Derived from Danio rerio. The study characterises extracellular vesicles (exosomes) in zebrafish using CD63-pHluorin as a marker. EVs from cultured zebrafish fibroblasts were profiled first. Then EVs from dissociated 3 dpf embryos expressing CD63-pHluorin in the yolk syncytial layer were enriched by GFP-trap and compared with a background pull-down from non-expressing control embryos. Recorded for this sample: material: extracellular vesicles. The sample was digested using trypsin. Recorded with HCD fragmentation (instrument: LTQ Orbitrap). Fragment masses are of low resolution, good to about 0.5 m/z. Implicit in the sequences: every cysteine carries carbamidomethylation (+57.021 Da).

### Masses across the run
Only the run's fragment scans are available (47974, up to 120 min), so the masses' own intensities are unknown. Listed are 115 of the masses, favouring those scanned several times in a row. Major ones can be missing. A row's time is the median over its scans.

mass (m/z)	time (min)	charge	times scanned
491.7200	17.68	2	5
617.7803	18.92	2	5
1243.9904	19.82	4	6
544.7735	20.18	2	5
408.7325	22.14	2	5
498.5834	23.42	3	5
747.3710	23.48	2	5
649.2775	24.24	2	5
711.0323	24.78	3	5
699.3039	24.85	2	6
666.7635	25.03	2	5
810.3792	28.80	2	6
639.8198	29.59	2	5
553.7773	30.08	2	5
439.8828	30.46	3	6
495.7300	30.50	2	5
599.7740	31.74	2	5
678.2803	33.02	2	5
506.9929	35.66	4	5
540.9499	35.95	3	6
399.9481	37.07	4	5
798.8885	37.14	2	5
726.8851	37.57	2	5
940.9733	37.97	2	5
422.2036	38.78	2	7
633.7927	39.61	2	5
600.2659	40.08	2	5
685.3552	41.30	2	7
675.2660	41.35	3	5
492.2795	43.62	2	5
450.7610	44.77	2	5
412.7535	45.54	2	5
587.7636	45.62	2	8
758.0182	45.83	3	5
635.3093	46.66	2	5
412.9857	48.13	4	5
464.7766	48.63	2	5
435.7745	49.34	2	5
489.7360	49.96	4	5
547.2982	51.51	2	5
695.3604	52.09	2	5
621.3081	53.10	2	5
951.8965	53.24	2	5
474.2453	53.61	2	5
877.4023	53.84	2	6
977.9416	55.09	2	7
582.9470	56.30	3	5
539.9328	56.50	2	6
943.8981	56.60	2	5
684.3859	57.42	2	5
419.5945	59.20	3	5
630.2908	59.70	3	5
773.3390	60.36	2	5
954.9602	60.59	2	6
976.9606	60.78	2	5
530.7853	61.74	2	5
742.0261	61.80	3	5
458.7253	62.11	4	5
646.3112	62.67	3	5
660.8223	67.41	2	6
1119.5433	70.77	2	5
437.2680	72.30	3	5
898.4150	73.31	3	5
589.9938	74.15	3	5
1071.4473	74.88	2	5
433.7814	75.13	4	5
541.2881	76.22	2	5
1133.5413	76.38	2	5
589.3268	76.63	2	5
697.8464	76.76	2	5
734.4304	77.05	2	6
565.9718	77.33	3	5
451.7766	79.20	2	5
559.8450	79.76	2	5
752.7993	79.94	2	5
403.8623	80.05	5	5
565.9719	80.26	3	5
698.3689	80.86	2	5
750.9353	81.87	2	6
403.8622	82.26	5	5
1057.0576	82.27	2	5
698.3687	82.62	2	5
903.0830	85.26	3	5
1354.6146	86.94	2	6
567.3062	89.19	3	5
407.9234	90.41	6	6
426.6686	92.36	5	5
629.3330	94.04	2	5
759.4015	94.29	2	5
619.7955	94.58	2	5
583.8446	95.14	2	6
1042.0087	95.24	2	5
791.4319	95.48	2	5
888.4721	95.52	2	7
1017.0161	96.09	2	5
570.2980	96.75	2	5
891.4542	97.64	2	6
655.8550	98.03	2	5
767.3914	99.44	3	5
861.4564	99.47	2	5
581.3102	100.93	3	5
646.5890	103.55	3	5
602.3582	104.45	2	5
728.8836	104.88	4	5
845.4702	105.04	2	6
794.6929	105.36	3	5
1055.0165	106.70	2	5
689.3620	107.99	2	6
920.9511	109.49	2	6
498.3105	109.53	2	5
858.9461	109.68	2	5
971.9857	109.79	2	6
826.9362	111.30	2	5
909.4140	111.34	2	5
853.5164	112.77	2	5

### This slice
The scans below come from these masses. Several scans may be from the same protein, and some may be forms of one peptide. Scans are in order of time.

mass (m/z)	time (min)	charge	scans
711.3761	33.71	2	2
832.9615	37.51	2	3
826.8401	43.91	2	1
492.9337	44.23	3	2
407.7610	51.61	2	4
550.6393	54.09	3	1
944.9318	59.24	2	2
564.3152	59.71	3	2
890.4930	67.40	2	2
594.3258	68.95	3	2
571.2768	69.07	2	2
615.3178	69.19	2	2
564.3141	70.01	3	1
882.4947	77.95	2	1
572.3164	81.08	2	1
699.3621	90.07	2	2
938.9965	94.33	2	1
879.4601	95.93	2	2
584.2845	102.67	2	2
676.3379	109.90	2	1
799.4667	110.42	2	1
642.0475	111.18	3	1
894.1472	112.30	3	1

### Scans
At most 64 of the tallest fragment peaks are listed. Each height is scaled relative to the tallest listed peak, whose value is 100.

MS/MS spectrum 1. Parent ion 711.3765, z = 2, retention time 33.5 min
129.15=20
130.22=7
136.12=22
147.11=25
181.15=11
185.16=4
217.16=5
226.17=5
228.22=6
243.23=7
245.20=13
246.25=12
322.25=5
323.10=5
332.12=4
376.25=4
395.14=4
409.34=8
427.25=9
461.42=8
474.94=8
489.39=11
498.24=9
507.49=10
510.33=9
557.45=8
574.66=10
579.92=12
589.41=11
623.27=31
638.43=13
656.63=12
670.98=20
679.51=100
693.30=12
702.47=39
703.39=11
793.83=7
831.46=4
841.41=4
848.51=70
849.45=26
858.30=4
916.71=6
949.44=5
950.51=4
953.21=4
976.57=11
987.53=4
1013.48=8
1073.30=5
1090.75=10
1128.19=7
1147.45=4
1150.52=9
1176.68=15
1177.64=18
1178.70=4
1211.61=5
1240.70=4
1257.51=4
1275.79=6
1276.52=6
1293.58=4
Assignments:
mz,ion
147.11,y1
409.34,y3
638.43,y6
376.25,y7++
848.51,y8
976.57,y9
1090.75,y10
1177.64,y11
245.20,b2
332.12,b3
1013.48,b10
507.49,b10++
1176.68,b11
1275.79,b12
129.15,y1-H2O
831.46,y8-NH3
557.45,b5-NH3
217.16,a2
702.47,parent-H2O++
136.12,Imm-Y
849.45,y8 iso1
1178.70,y11 iso1
Ranked matches:
  M[Oxidation]PSNKPLASAYVK: medium, 65%
  MP[Oxidation]SNKPLASAYVK: very low, 30%
Protein: Vitellogenin 2 (vtg2, Q1MTC4)

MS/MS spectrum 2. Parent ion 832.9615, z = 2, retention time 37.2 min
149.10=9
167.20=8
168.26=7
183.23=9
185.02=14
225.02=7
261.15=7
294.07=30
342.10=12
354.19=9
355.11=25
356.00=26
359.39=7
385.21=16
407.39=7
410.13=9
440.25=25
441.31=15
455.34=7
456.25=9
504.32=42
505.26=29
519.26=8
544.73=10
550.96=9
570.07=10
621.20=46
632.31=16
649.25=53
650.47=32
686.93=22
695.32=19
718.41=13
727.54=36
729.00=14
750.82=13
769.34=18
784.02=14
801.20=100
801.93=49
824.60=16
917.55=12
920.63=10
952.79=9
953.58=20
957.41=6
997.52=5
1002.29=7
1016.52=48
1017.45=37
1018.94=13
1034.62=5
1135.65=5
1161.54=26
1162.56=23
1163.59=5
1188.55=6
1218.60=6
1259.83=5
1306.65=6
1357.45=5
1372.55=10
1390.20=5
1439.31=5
Assignments:
mz,ion
294.07,y2
504.32,y4
632.31,y5
1016.52,y9
455.34,b5
649.25,b7
1161.54,b12
1135.65,y10-H2O
185.02,a2
1017.45,y9 iso1
1162.56,b12 iso1
Ranked matches:
  VLGNAGHPSSLKPIM[Oxidation]K: fairly high, 90%
Protein: Vitellogenin 2 (vtg2, Q1MTC4)

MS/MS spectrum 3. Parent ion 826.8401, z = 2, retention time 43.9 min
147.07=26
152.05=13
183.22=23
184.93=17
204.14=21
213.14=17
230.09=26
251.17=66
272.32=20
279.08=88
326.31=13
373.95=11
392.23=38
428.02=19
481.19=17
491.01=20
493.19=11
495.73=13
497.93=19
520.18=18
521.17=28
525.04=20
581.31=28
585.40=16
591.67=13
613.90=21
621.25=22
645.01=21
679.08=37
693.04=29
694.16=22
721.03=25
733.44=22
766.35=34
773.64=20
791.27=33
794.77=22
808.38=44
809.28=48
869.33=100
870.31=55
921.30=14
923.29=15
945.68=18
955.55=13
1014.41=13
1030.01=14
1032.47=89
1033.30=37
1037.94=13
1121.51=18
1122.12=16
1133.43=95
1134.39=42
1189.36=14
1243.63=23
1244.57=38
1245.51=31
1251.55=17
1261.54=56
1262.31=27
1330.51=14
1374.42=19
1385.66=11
Assignments:
mz,ion
147.07,y1
204.14,y2
521.17,y5
869.33,y8
1032.47,y9
1133.43,y10
1261.54,y11
279.08,b2
392.23,b3
520.18,b4
621.25,b5
1014.41,y9-H2O
766.35,b6-H2O
251.17,a2
870.31,y8 iso1
1033.30,y9 iso1
1134.39,y10 iso1
Ranked matches:
  DYIQTYSTCDSDGK: high, 99%
Protein: Uncharacterized protein isoform X1 (elapor2a, A0AB32T786)

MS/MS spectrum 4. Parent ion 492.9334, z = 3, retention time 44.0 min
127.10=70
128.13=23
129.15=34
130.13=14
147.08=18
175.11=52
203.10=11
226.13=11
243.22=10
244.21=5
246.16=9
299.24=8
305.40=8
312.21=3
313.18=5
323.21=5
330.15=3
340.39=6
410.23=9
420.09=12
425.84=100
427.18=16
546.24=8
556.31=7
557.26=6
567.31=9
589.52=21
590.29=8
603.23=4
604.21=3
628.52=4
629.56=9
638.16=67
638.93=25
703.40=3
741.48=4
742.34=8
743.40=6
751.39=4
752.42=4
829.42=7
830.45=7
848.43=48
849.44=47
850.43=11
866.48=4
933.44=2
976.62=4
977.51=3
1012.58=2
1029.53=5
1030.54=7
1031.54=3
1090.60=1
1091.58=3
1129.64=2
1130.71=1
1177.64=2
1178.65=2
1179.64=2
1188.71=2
Assignments:
mz,ion
147.08,y1
246.16,y2
567.31,y5
751.39,y7
848.43,y8
976.62,y9
1090.60,y10
546.24,y10++
1177.64,y11
589.52,y11++
425.84,y12+++
703.40,y13++
203.10,b2
129.15,y1-H2O
175.11,a2
638.16,y12++ or y6
977.51,y9 iso1
1178.65,y11 iso1
Ranked matches:
  AMPSNKPLASAYVK: high, 99%
Protein: Vitellogenin 2 (vtg2, Q1MTC4)

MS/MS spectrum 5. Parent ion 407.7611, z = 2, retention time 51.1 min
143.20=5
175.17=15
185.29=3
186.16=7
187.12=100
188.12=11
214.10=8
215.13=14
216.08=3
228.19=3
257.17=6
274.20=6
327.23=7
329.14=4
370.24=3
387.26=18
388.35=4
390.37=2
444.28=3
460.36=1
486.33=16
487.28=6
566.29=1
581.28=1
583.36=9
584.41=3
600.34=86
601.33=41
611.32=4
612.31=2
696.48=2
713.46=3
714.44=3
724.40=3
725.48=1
Assignments:
mz,ion
175.17,y1
274.20,y2
387.26,y3
486.33,y4
600.34,y5
713.46,y6
215.13,b2
329.14,b3
257.17,y2-NH3
370.24,y3-NH3
583.36,y5-NH3
696.48,y6-NH3
187.12,a2
388.35,y3 iso1
487.28,y4 iso1
584.41,y5-NH3 iso1
601.33,y5 iso1
Ranked matches:
  TLNVIVR: high, 99%
Protein: Vitellogenin 2 (vtg2, Q1MTC4)

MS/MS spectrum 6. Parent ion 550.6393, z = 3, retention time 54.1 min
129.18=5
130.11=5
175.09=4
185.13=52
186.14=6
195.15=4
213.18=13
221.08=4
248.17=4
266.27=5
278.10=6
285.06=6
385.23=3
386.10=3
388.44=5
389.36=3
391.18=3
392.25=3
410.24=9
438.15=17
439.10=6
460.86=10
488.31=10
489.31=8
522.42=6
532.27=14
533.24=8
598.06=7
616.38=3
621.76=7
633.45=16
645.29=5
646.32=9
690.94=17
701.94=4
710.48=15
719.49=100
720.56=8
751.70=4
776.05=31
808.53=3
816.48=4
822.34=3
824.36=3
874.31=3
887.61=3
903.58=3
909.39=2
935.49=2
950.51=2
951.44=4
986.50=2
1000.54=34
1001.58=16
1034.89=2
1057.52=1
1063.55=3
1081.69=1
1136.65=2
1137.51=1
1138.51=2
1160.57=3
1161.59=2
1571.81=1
Assignments:
mz,ion
278.10,y2
391.18,y3
488.31,y4
616.38,y5
816.48,y7
903.58,y8
1000.54,y9
598.06,y11++
633.45,y12++
690.94,y13++
719.49,y14++
776.05,y15++
213.18,b2
385.23,b4
129.18,y1-H2O
710.48,y14-H2O++
195.15,b2-H2O
438.15,b5-H2O
185.13,a2
460.86,y13+++ or b10++
439.10,b5-H2O iso1
1001.58,y9 iso1
Ranked matches:
  VLGN[Deamidated]AGHPSSLKPIMK: high, 98%
Protein: Vitellogenin 2 (vtg2, Q1MTC4)

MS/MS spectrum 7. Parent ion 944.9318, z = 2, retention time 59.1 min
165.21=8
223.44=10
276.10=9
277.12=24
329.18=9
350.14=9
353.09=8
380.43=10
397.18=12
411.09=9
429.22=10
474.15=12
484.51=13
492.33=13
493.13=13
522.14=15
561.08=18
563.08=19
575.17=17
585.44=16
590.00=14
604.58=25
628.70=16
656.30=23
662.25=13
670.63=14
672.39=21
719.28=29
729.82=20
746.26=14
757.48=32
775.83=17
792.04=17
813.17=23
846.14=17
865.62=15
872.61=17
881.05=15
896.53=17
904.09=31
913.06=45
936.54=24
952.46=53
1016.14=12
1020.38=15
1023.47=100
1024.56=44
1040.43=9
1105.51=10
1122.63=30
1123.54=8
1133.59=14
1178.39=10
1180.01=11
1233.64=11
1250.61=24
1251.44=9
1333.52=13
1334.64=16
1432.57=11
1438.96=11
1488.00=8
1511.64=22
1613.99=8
Assignments:
mz,ion
397.18,y3
484.51,y4
865.62,y7
952.46,y8
1023.47,y9
1122.63,y10
1250.61,y11
1511.64,y13
277.12,b2
492.33,b4
1105.51,y10-NH3
1233.64,y11-NH3
474.15,b4-H2O
350.14,a3
1024.56,y9 iso1
1123.54,y10 iso1
1251.44,y11 iso1
Ranked matches:
  M[Oxidation]ETNM[Oxidation]QVASFAYSHIK: high, 99%
Protein: Vitellogenin 2 (vtg2, Q1MTC4)

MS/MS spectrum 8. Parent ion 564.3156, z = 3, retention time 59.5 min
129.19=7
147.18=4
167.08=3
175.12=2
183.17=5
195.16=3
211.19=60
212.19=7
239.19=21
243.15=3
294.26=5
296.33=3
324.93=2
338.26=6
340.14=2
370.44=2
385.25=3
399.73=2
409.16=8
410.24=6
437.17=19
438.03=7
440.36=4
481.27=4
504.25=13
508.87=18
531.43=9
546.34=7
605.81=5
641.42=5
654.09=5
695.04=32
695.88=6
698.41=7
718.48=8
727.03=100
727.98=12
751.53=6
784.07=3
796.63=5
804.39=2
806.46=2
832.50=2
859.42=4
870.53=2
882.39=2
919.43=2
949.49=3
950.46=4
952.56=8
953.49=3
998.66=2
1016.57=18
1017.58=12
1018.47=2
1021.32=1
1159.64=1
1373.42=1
Relative to scan 2, this peptide measures about 26.02 Da heavier. The peaks in common include scan 2's y2, y4 and y9. Moved by the same mass: scan 2's b5 to 481.27.
Assignments:
mz,ion
147.18,y1
294.26,y2
504.25,y4
832.50,y7
919.43,y8
1016.57,y9
508.87,y9++
605.81,y11++
641.42,y12++
698.41,y13++
727.03,y14++
239.19,b2
296.33,b3
481.27,b5
338.26,b7++
859.42,b9
129.19,y1-H2O
211.19,a2
1017.58,y9 iso1
Ranked matches:
  [Delta:H(2)C(2)]-VLGNAGHPSSLKPIM[Oxidation]K: medium, 80%
  other: very low, 20%
Protein: Vitellogenin 2 (vtg2, Q1MTC4), if the peptide is right

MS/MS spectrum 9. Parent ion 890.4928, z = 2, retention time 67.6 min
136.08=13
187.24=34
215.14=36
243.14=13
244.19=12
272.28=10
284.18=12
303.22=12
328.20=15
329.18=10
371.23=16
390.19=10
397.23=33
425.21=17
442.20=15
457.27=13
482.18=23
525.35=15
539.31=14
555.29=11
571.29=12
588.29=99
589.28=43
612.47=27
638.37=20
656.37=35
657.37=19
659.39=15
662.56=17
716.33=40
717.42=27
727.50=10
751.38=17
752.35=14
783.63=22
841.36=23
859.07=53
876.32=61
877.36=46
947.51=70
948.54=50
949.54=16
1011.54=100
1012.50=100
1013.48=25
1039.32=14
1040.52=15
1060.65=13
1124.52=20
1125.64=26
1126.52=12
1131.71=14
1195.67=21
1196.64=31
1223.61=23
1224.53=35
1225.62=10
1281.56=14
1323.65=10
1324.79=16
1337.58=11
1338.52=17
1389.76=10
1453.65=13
Assignments:
mz,ion
272.28,y2
1011.54,y9
1124.52,y10
1195.67,y11
1323.65,y12
662.56,y12++
783.63,y14++
215.14,b2
328.20,b3
457.27,b4
656.37,b6
638.37,b6-H2O
751.38,b7-H2O
187.24,a2
657.37,b6 iso1
Ranked matches:
  TIIEQALPM[Oxidation]VNGPKPR: high, 99%
Protein: Vitellogenin 2 (vtg2, Q1MTC4)

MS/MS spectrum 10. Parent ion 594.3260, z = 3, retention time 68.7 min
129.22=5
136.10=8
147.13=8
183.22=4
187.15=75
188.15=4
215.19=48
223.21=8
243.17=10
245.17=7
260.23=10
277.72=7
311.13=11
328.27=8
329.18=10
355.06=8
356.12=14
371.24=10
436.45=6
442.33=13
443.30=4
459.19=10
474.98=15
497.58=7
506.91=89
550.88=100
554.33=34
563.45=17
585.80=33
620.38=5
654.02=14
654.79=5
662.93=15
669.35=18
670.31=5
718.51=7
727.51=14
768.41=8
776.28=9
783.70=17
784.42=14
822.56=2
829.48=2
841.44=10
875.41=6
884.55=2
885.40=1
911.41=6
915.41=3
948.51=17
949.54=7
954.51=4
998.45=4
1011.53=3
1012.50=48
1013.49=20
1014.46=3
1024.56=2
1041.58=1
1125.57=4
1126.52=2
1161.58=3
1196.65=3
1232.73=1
Relative to scan 9, this peptide measures about 0.99 Da heavier. Recurring here: scan 9's b2, b3, y12++ and y14++.
Assignments:
mz,ion
554.33,y5
277.72,y5++
669.35,y6
768.41,y7
915.41,y8
1012.50,y9
506.91,y9++
1125.57,y10
563.45,y10++
1196.65,y11
662.93,y12++
442.33,y12+++
727.51,y13++
783.70,y14++
215.19,b2
328.27,b3
718.51,y13-H2O++
187.15,a2
670.31,y6 iso1
1126.52,y10 iso1
Ranked matches:
  TIIEQALPM[Oxidation]VN[Deamidated]GPKPR: high, 98%
Protein: Vitellogenin 2 (vtg2, Q1MTC4)

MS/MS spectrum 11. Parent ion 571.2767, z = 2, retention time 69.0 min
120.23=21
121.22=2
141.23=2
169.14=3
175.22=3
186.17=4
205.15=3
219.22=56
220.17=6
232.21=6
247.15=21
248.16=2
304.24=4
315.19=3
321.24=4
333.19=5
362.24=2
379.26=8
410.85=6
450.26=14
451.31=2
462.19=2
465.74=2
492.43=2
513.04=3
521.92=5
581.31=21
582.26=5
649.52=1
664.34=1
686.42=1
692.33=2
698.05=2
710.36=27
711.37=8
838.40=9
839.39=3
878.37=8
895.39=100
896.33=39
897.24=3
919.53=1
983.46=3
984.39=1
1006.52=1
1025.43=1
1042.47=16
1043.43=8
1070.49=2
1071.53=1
Assignments:
mz,ion
175.22,y1
232.21,y2
379.26,y3
450.26,y4
581.31,y5
710.36,y6
838.40,y7
895.39,y8
1042.47,y9
521.92,y9++
247.15,b2
304.24,b3
410.85,y7-H2O++
878.37,y8-NH3
219.22,a2
120.23,Imm-F
451.31,y4 iso1
582.26,y5 iso1
711.37,y6 iso1
839.39,y7 iso1
896.33,y8 iso1
1043.43,y9 iso1
Ranked matches:
  VFGQEMAFGR: high, 99%
Protein: Vitellogenin 2 (vtg2, Q1MTC4)

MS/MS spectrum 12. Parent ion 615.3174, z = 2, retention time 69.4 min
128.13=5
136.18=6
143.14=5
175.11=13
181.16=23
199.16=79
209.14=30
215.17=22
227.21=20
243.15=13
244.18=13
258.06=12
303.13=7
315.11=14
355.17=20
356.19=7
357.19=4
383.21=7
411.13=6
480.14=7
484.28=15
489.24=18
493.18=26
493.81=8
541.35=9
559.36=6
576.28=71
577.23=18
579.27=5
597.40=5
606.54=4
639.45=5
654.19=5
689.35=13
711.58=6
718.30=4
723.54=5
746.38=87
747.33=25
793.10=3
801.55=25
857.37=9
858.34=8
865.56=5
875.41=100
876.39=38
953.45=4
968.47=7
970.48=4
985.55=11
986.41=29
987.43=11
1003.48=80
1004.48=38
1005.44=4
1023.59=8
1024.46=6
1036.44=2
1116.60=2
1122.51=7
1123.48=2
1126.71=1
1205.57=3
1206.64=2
Assignments:
mz,ion
175.11,y1
303.13,y2
489.24,y3
576.28,y4
689.35,y5
746.38,y6
875.41,y7
1003.48,y8
1116.60,y9
227.21,b2
355.17,b3
484.28,b4
541.35,b5
654.19,b6
857.37,y7-H2O
985.55,y8-H2O
986.41,y8-NH3
493.18,y8-H2O++
209.14,b2-H2O
199.16,a2
606.54,parent-H2O++
577.23,y4 iso1
747.33,y6 iso1
876.39,y7 iso1
987.43,y8-NH3 iso1
1004.48,y8 iso1
Ranked matches:
  [Acetyl]-ALQEGISWQR: fairly high, 85%
  other: very low, 15%
Protein: Vitellogenin 2 (vtg2, Q1MTC4)

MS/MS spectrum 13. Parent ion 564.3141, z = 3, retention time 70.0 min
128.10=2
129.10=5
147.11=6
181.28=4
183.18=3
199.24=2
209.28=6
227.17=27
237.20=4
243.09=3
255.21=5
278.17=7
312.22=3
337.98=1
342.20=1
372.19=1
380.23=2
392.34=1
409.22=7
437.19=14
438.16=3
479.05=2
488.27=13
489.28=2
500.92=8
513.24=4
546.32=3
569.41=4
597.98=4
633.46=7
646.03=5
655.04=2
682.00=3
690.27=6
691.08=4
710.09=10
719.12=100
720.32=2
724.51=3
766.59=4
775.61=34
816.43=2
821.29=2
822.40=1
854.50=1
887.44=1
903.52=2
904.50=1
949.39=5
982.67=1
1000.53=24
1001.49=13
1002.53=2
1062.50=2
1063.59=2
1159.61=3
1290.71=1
Relative to scan 6, this peptide measures about 41.02 Da heavier. Shared peaks include scan 6's y2, y4, y8, y9, y11++, y12++, y14++ and y15++.
Assignments:
mz,ion
147.11,y1
278.17,y2
488.27,y4
903.52,y8
1000.53,y9
500.92,y9++
569.41,y10++
597.98,y11++
633.46,y12++
690.27,y13++
719.12,y14++
775.61,y15++
255.21,b2
312.22,b3
129.10,y1-H2O
710.09,y14-H2O++
766.59,y15-H2O++
237.20,b2-H2O
227.17,a2
489.28,y4 iso1
904.50,y8 iso1
1001.49,y9 iso1
Ranked matches:
  [Acetyl]-VLGNAGHPSSLKPIMK: fairly high, 85%
  other: very low, 15%
Protein: Vitellogenin 2 (vtg2, Q1MTC4)

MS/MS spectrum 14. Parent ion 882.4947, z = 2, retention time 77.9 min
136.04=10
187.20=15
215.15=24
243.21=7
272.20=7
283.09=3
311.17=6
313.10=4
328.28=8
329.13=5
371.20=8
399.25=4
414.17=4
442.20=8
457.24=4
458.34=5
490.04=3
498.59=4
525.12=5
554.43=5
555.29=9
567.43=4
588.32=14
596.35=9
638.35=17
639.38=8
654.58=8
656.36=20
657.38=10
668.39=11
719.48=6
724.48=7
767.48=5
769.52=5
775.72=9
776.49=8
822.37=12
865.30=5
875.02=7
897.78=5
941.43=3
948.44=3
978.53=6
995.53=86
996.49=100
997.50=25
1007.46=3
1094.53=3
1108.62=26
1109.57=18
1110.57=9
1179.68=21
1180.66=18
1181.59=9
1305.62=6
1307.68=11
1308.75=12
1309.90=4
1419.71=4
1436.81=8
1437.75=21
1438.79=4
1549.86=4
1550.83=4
Compared with scan 9, the neutral mass is about 16.00 Da lighter. Shared peaks include that scan's b2, b3, b4, b6 and y2. Shifted by that mass, divided by the ion's charge: scan 9's y9 to 995.53, y10 to 1108.62, y11 to 1179.68, y12 to 1307.68, y12++ to 654.58.
Assignments:
mz,ion
272.20,y2
554.43,y5
668.39,y6
767.48,y7
995.53,y9
1108.62,y10
555.29,y10++
1179.68,y11
1307.68,y12
654.58,y12++
1436.81,y13
1549.86,y14
775.72,y14++
215.15,b2
328.28,b3
457.24,b4
656.36,b6
769.52,b7
978.53,y9-NH3
1419.71,y13-NH3
311.17,b3-NH3
567.43,b5-H2O
638.35,b6-H2O
187.20,a2
657.38,b6 iso1
1109.57,y10 iso1
1180.66,y11 iso1
1550.83,y14 iso1
Ranked matches:
  TIIEQALPMVNGPKPR: high, 99%
Protein: Vitellogenin 2 (vtg2, Q1MTC4)

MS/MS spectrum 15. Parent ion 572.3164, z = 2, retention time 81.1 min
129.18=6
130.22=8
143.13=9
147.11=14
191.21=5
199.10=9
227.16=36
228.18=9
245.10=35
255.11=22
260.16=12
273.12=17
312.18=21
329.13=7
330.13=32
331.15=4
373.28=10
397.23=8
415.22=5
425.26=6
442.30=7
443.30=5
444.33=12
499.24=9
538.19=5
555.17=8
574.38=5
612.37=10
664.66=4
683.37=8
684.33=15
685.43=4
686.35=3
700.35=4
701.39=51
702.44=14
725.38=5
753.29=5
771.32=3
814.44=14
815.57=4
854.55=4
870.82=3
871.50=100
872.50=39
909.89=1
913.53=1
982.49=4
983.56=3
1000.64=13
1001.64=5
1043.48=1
Assignments:
mz,ion
147.11,y1
260.16,y2
373.28,y3
444.33,y4
701.39,y6
814.44,y7
871.50,y8
1000.64,y9
273.12,b2
330.13,b3
700.35,b6
771.32,b7
129.18,y1-H2O
130.22,y1-NH3
684.33,y6-NH3
854.55,y8-NH3
982.49,y9-H2O
255.11,b2-H2O
312.18,b3-H2O
425.26,b4-H2O
753.29,b7-H2O
245.10,a2
415.22,a4
683.37,y6-H2O or b6-NH3
685.43,y6-NH3 iso1
702.44,y6 iso1
815.57,y7 iso1
872.50,y8 iso1
1001.64,y9 iso1
Ranked matches:
  [Acetyl]-TEGIQEALLK: low, 60%
  other: low, 40%
Protein: Vitellogenin 2 (vtg2, Q1MTC4), if the peptide is right

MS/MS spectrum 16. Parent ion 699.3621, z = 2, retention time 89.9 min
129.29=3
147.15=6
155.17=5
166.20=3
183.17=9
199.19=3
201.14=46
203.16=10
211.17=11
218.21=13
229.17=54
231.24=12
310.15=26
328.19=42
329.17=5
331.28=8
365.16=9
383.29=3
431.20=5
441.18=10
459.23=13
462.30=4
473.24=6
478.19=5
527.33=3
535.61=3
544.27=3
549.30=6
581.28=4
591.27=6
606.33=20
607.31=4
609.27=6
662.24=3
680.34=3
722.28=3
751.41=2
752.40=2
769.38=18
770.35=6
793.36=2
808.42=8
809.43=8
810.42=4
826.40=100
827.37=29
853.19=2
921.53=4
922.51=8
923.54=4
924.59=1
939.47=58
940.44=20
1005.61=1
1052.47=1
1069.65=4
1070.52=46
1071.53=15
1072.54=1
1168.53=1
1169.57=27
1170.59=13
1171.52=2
Assignments:
mz,ion
147.15,y1
218.21,y2
331.28,y3
462.30,y4
549.30,y5
606.33,y6
769.38,y7
826.40,y8
939.47,y9
1070.52,y10
1169.57,y11
229.17,b2
328.19,b3
459.23,b4
751.41,y7-H2O
808.42,y8-H2O
809.43,y8-NH3
921.53,y9-H2O
922.51,y9-NH3
1052.47,y10-H2O
211.17,b2-H2O
310.15,b3-H2O
441.18,b4-H2O
201.14,a2
431.20,a4
544.27,a5
607.31,y6 iso1
770.35,y7 iso1
810.42,y8-NH3 iso1
827.37,y8 iso1
923.54,y9-NH3 iso1
940.44,y9 iso1
1071.53,y10 iso1
1170.59,y11 iso1
Ranked matches:
  EVVMLGYGSMIAK: high, 99%
Protein: Vitellogenin 2 (vtg2, Q1MTC4)

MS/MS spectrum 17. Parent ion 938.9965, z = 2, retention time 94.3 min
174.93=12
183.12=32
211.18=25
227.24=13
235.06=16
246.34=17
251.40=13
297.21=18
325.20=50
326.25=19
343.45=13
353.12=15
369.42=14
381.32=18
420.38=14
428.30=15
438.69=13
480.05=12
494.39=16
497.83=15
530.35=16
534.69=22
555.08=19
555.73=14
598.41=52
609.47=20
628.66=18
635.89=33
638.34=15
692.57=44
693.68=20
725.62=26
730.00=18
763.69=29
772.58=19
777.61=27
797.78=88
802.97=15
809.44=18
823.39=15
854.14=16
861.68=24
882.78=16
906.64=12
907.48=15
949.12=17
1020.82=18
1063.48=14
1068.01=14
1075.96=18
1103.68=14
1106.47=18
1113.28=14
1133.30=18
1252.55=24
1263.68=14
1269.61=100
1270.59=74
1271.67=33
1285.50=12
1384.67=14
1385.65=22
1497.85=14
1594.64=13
Assignments:
mz,ion
246.34,y2
343.45,y3
555.08,y5
725.62,y7
1269.61,y12
692.57,y13++
797.78,y15++
854.14,y16++
381.32,b4
494.39,b5
325.20,y3-H2O
809.44,y8-NH3
1252.55,y12-NH3
353.12,a4
1270.59,y12 iso1
Ranked matches:
  VAIPLNPGECTGLPDPVK: high, 99%
Protein: Uncharacterized protein isoform X1 (elapor2a, A0AB32T786)

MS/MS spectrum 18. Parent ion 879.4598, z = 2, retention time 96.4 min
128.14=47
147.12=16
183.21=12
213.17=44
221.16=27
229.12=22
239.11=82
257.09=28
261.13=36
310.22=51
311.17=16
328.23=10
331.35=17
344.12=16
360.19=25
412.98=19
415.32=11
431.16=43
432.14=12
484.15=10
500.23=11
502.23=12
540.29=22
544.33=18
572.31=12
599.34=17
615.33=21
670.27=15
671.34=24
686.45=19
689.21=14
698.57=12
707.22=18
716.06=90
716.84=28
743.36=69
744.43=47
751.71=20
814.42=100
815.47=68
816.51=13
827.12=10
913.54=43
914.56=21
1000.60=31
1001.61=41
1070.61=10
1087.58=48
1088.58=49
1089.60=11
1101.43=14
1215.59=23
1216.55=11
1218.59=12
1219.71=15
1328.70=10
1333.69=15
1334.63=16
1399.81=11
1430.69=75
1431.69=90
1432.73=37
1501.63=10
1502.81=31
Assignments:
mz,ion
147.12,y1
331.35,y3
544.33,y5
615.33,y6
686.45,y7
743.36,y8
814.42,y9
913.54,y10
1000.60,y11
1087.58,y12
1218.59,y13
1333.69,y14
1430.69,y15
716.06,y15++
1501.63,y16
257.09,b2
328.23,b3
540.29,b5
671.34,b6
1328.70,b14
1070.61,y12-NH3
239.11,b2-H2O
310.22,b3-H2O
128.14,a1
229.12,a2
914.56,y10 iso1
1334.63,y14 iso1
Ranked matches:
  [Acetyl]-ITAPDMSSVAGAANVAIK: medium, 65%
  other: very low, 35%
Protein: Vitellogenin 2 (vtg2, Q1MTC4), if the peptide is right

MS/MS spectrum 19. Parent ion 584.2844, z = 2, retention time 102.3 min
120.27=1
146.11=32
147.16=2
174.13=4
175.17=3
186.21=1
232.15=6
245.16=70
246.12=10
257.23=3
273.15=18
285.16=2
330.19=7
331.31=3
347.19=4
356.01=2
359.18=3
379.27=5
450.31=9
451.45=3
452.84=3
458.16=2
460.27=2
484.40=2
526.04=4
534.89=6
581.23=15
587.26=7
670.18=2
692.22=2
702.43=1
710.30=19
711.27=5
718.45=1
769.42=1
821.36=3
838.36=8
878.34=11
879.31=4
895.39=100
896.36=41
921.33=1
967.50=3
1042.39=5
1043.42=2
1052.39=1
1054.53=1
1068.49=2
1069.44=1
Relative to scan 11, this peptide measures about 26.02 Da heavier. Recurring here: scan 11's y2, y3, y4, y5, y6, y7, y8 and y9. Shifted by that mass: that scan's b2 to 273.15, b3 to 330.19.
Assignments:
mz,ion
232.15,y2
379.27,y3
450.31,y4
581.23,y5
710.30,y6
838.36,y7
895.39,y8
1042.39,y9
273.15,b2
330.19,b3
458.16,b4
587.26,b5
821.36,y7-NH3
878.34,y8-NH3
245.16,a2
451.45,y4 iso1
711.27,y6 iso1
879.31,y8-NH3 iso1
896.36,y8 iso1
1043.42,y9 iso1
Ranked matches:
  [Delta:H(2)C(2)]-VFGQEMAFGR: medium, 80%
  other: very low, 20%
Protein: Vitellogenin 2 (vtg2, Q1MTC4), if the peptide is right

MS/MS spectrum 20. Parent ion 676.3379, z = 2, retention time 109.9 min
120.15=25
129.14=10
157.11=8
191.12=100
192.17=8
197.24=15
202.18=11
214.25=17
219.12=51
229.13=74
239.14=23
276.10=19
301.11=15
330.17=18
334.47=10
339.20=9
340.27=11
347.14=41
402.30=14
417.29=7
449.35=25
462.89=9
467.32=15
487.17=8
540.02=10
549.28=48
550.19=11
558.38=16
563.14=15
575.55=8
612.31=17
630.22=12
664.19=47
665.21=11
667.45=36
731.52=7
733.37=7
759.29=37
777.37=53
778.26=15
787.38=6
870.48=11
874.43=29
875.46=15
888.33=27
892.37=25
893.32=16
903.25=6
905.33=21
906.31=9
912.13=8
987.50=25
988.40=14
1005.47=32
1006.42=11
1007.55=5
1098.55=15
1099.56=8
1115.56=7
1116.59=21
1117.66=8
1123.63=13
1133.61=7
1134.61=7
Assignments:
mz,ion
229.13,y2
330.17,y3
467.32,y4
630.22,y5
777.37,y6
892.37,y7
1005.47,y8
1133.61,y9
219.12,b2
347.14,b3
1123.63,b9
612.31,y5-H2O
874.43,y7-H2O
987.50,y8-H2O
1115.56,y9-H2O
191.12,a2
667.45,parent-H2O++
120.15,Imm-F
778.26,y6 iso1
875.46,y7-H2O iso1
893.32,y7 iso1
988.40,y8-H2O iso1
1006.42,y8 iso1
Ranked matches:
  AFQLDFYHTPL: high, 99%
Protein: Vitellogenin 2 (vtg2, Q1MTC4)

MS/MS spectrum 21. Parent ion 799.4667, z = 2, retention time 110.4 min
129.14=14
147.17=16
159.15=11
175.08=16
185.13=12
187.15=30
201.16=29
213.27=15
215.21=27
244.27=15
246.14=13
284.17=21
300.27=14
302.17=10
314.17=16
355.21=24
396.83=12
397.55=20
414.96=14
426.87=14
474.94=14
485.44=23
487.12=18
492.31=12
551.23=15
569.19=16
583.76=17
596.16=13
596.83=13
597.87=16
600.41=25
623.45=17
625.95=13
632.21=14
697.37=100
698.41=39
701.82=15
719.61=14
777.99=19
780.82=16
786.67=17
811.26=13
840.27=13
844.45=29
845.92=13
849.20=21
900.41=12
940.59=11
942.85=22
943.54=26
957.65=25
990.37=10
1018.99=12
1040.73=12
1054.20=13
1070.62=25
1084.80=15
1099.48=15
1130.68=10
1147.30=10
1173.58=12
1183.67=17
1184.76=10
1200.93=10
Assignments:
mz,ion
147.17,y1
246.14,y2
600.41,y5
697.37,y6
844.45,y7
957.65,y8
1070.62,y9
1183.67,y10
215.21,b2
302.17,b3
129.14,y1-H2O
284.17,b3-H2O
623.45,b6-H2O
187.15,a2
698.41,y6 iso1
1184.76,y10 iso1
Ranked matches:
  TLSLILLM[Oxidation]PPEQVK: high, 99%
Protein: Cation/H+ exchanger protein 1 (cax1, Q5RH62)

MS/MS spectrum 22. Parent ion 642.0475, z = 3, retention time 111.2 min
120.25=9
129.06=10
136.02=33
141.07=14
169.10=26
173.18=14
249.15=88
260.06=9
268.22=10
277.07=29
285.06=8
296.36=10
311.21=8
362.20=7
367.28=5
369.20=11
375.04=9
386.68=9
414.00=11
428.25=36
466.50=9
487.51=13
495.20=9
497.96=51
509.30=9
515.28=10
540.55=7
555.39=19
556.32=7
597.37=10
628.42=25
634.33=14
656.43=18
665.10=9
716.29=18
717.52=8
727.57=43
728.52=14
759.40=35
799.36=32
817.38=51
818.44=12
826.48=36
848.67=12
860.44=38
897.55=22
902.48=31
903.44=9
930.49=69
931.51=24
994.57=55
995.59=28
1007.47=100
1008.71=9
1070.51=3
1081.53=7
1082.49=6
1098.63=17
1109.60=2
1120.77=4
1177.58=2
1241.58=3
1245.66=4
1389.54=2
Assignments:
mz,ion
260.06,y2
555.39,y5
656.43,y6
727.57,y7
826.48,y8
414.00,y8++
897.55,y9
994.57,y10
497.96,y10++
375.04,b2
716.29,b5
817.38,b6
930.49,b7
1098.63,b9
799.36,b6-H2O
1081.53,b9-NH3
902.48,a7
129.06,a1 or y1-H2O
556.32,y5 iso1
728.52,y7 iso1
818.44,b6 iso1
931.51,b7 iso1
995.59,y10 iso1
Ranked matches:
  RW[Dioxidation]LLDTLPAVATPVVLK: fairly high, 85%
  other: very low, 15%
Protein: Vitellogenin 2 (vtg2, Q1MTC4)

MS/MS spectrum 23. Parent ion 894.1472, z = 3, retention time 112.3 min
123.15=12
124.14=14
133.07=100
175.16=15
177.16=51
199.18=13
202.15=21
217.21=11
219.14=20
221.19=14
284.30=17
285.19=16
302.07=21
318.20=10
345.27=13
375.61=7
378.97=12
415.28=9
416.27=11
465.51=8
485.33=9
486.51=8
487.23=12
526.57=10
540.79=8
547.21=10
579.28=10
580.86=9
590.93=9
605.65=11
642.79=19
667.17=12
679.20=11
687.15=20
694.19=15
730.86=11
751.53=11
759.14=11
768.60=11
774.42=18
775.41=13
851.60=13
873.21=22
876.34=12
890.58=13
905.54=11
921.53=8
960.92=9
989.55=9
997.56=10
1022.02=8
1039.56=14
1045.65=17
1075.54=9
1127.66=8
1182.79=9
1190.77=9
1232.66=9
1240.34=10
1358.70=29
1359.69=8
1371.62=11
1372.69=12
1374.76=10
Assignments:
mz,ion
175.16,y1
416.27,y4
487.23,y5
774.42,y8
905.54,y9
1075.54,y11
1358.70,y14
1045.65,y20++
318.20,b3
997.56,b18++
219.14,a2
1359.69,y14 iso1
Ranked matches:
  M[Oxidation]VACILLFETKPSVAVMSSLAGALR: fairly high, 85%
  other: very low, 15%
Protein: Vitellogenin 2 (vtg2, Q1MTC4)

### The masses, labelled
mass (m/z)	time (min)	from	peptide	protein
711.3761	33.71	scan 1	M[Oxidation]PSNKPLASAYVK (site uncertain)	vtg2
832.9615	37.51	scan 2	VLGNAGHPSSLKPIM[Oxidation]K	vtg2
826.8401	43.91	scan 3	DYIQTYSTCDSDGK	elapor2a
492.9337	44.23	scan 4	AMPSNKPLASAYVK	vtg2
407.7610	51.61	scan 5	TLNVIVR	vtg2
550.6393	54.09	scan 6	VLGN[Deamidated]AGHPSSLKPIMK	vtg2
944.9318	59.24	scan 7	M[Oxidation]ETNM[Oxidation]QVASFAYSHIK	vtg2
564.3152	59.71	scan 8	[Delta:H(2)C(2)]-VLGNAGHPSSLKPIM[Oxidation]K (uncertain)	vtg2, if the peptide is right
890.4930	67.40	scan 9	TIIEQALPM[Oxidation]VNGPKPR	vtg2
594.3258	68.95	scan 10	TIIEQALPM[Oxidation]VN[Deamidated]GPKPR	vtg2
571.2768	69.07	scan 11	VFGQEMAFGR	vtg2
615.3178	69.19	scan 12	[Acetyl]-ALQEGISWQR	vtg2
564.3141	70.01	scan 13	[Acetyl]-VLGNAGHPSSLKPIMK	vtg2
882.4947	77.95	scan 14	TIIEQALPMVNGPKPR	vtg2
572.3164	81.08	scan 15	[Acetyl]-TEGIQEALLK (uncertain)	vtg2, if the peptide is right
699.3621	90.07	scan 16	EVVMLGYGSMIAK	vtg2
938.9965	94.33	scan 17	VAIPLNPGECTGLPDPVK	elapor2a
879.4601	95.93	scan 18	[Acetyl]-ITAPDMSSVAGAANVAIK (uncertain)	vtg2, if the peptide is right
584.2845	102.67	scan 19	[Delta:H(2)C(2)]-VFGQEMAFGR (uncertain)	vtg2, if the peptide is right
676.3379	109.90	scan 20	AFQLDFYHTPL	vtg2
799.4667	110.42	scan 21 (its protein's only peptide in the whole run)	TLSLILLM[Oxidation]PPEQVK	cax1 (rests on one peptide)
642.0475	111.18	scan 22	RW[Dioxidation]LLDTLPAVATPVVLK	vtg2
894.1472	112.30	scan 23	M[Oxidation]VACILLFETKPSVAVMSSLAGALR	vtg2

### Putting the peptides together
- Scans 1, 2, 4, 5, 6, 7, 9, 10, 11, 12, 13, 14, 16, 20, 22 and 23: 12 peptides of Vitellogenin 2 (vtg2, Q1MTC4). These scans cover residues 363-379, 433-445, 483-498, 552-592, 630-640, 719-742, 746-761, 770-779 and 1311-1317 of its 1631 residues. Scans 8, 15, 18 and 19 may belong here too.
- Scans 3 and 17: 2 peptides of Uncharacterized protein isoform X1 (elapor2a, A0AB32T786). These scans cover residues 63-80 and 330-343 of its 1082 residues.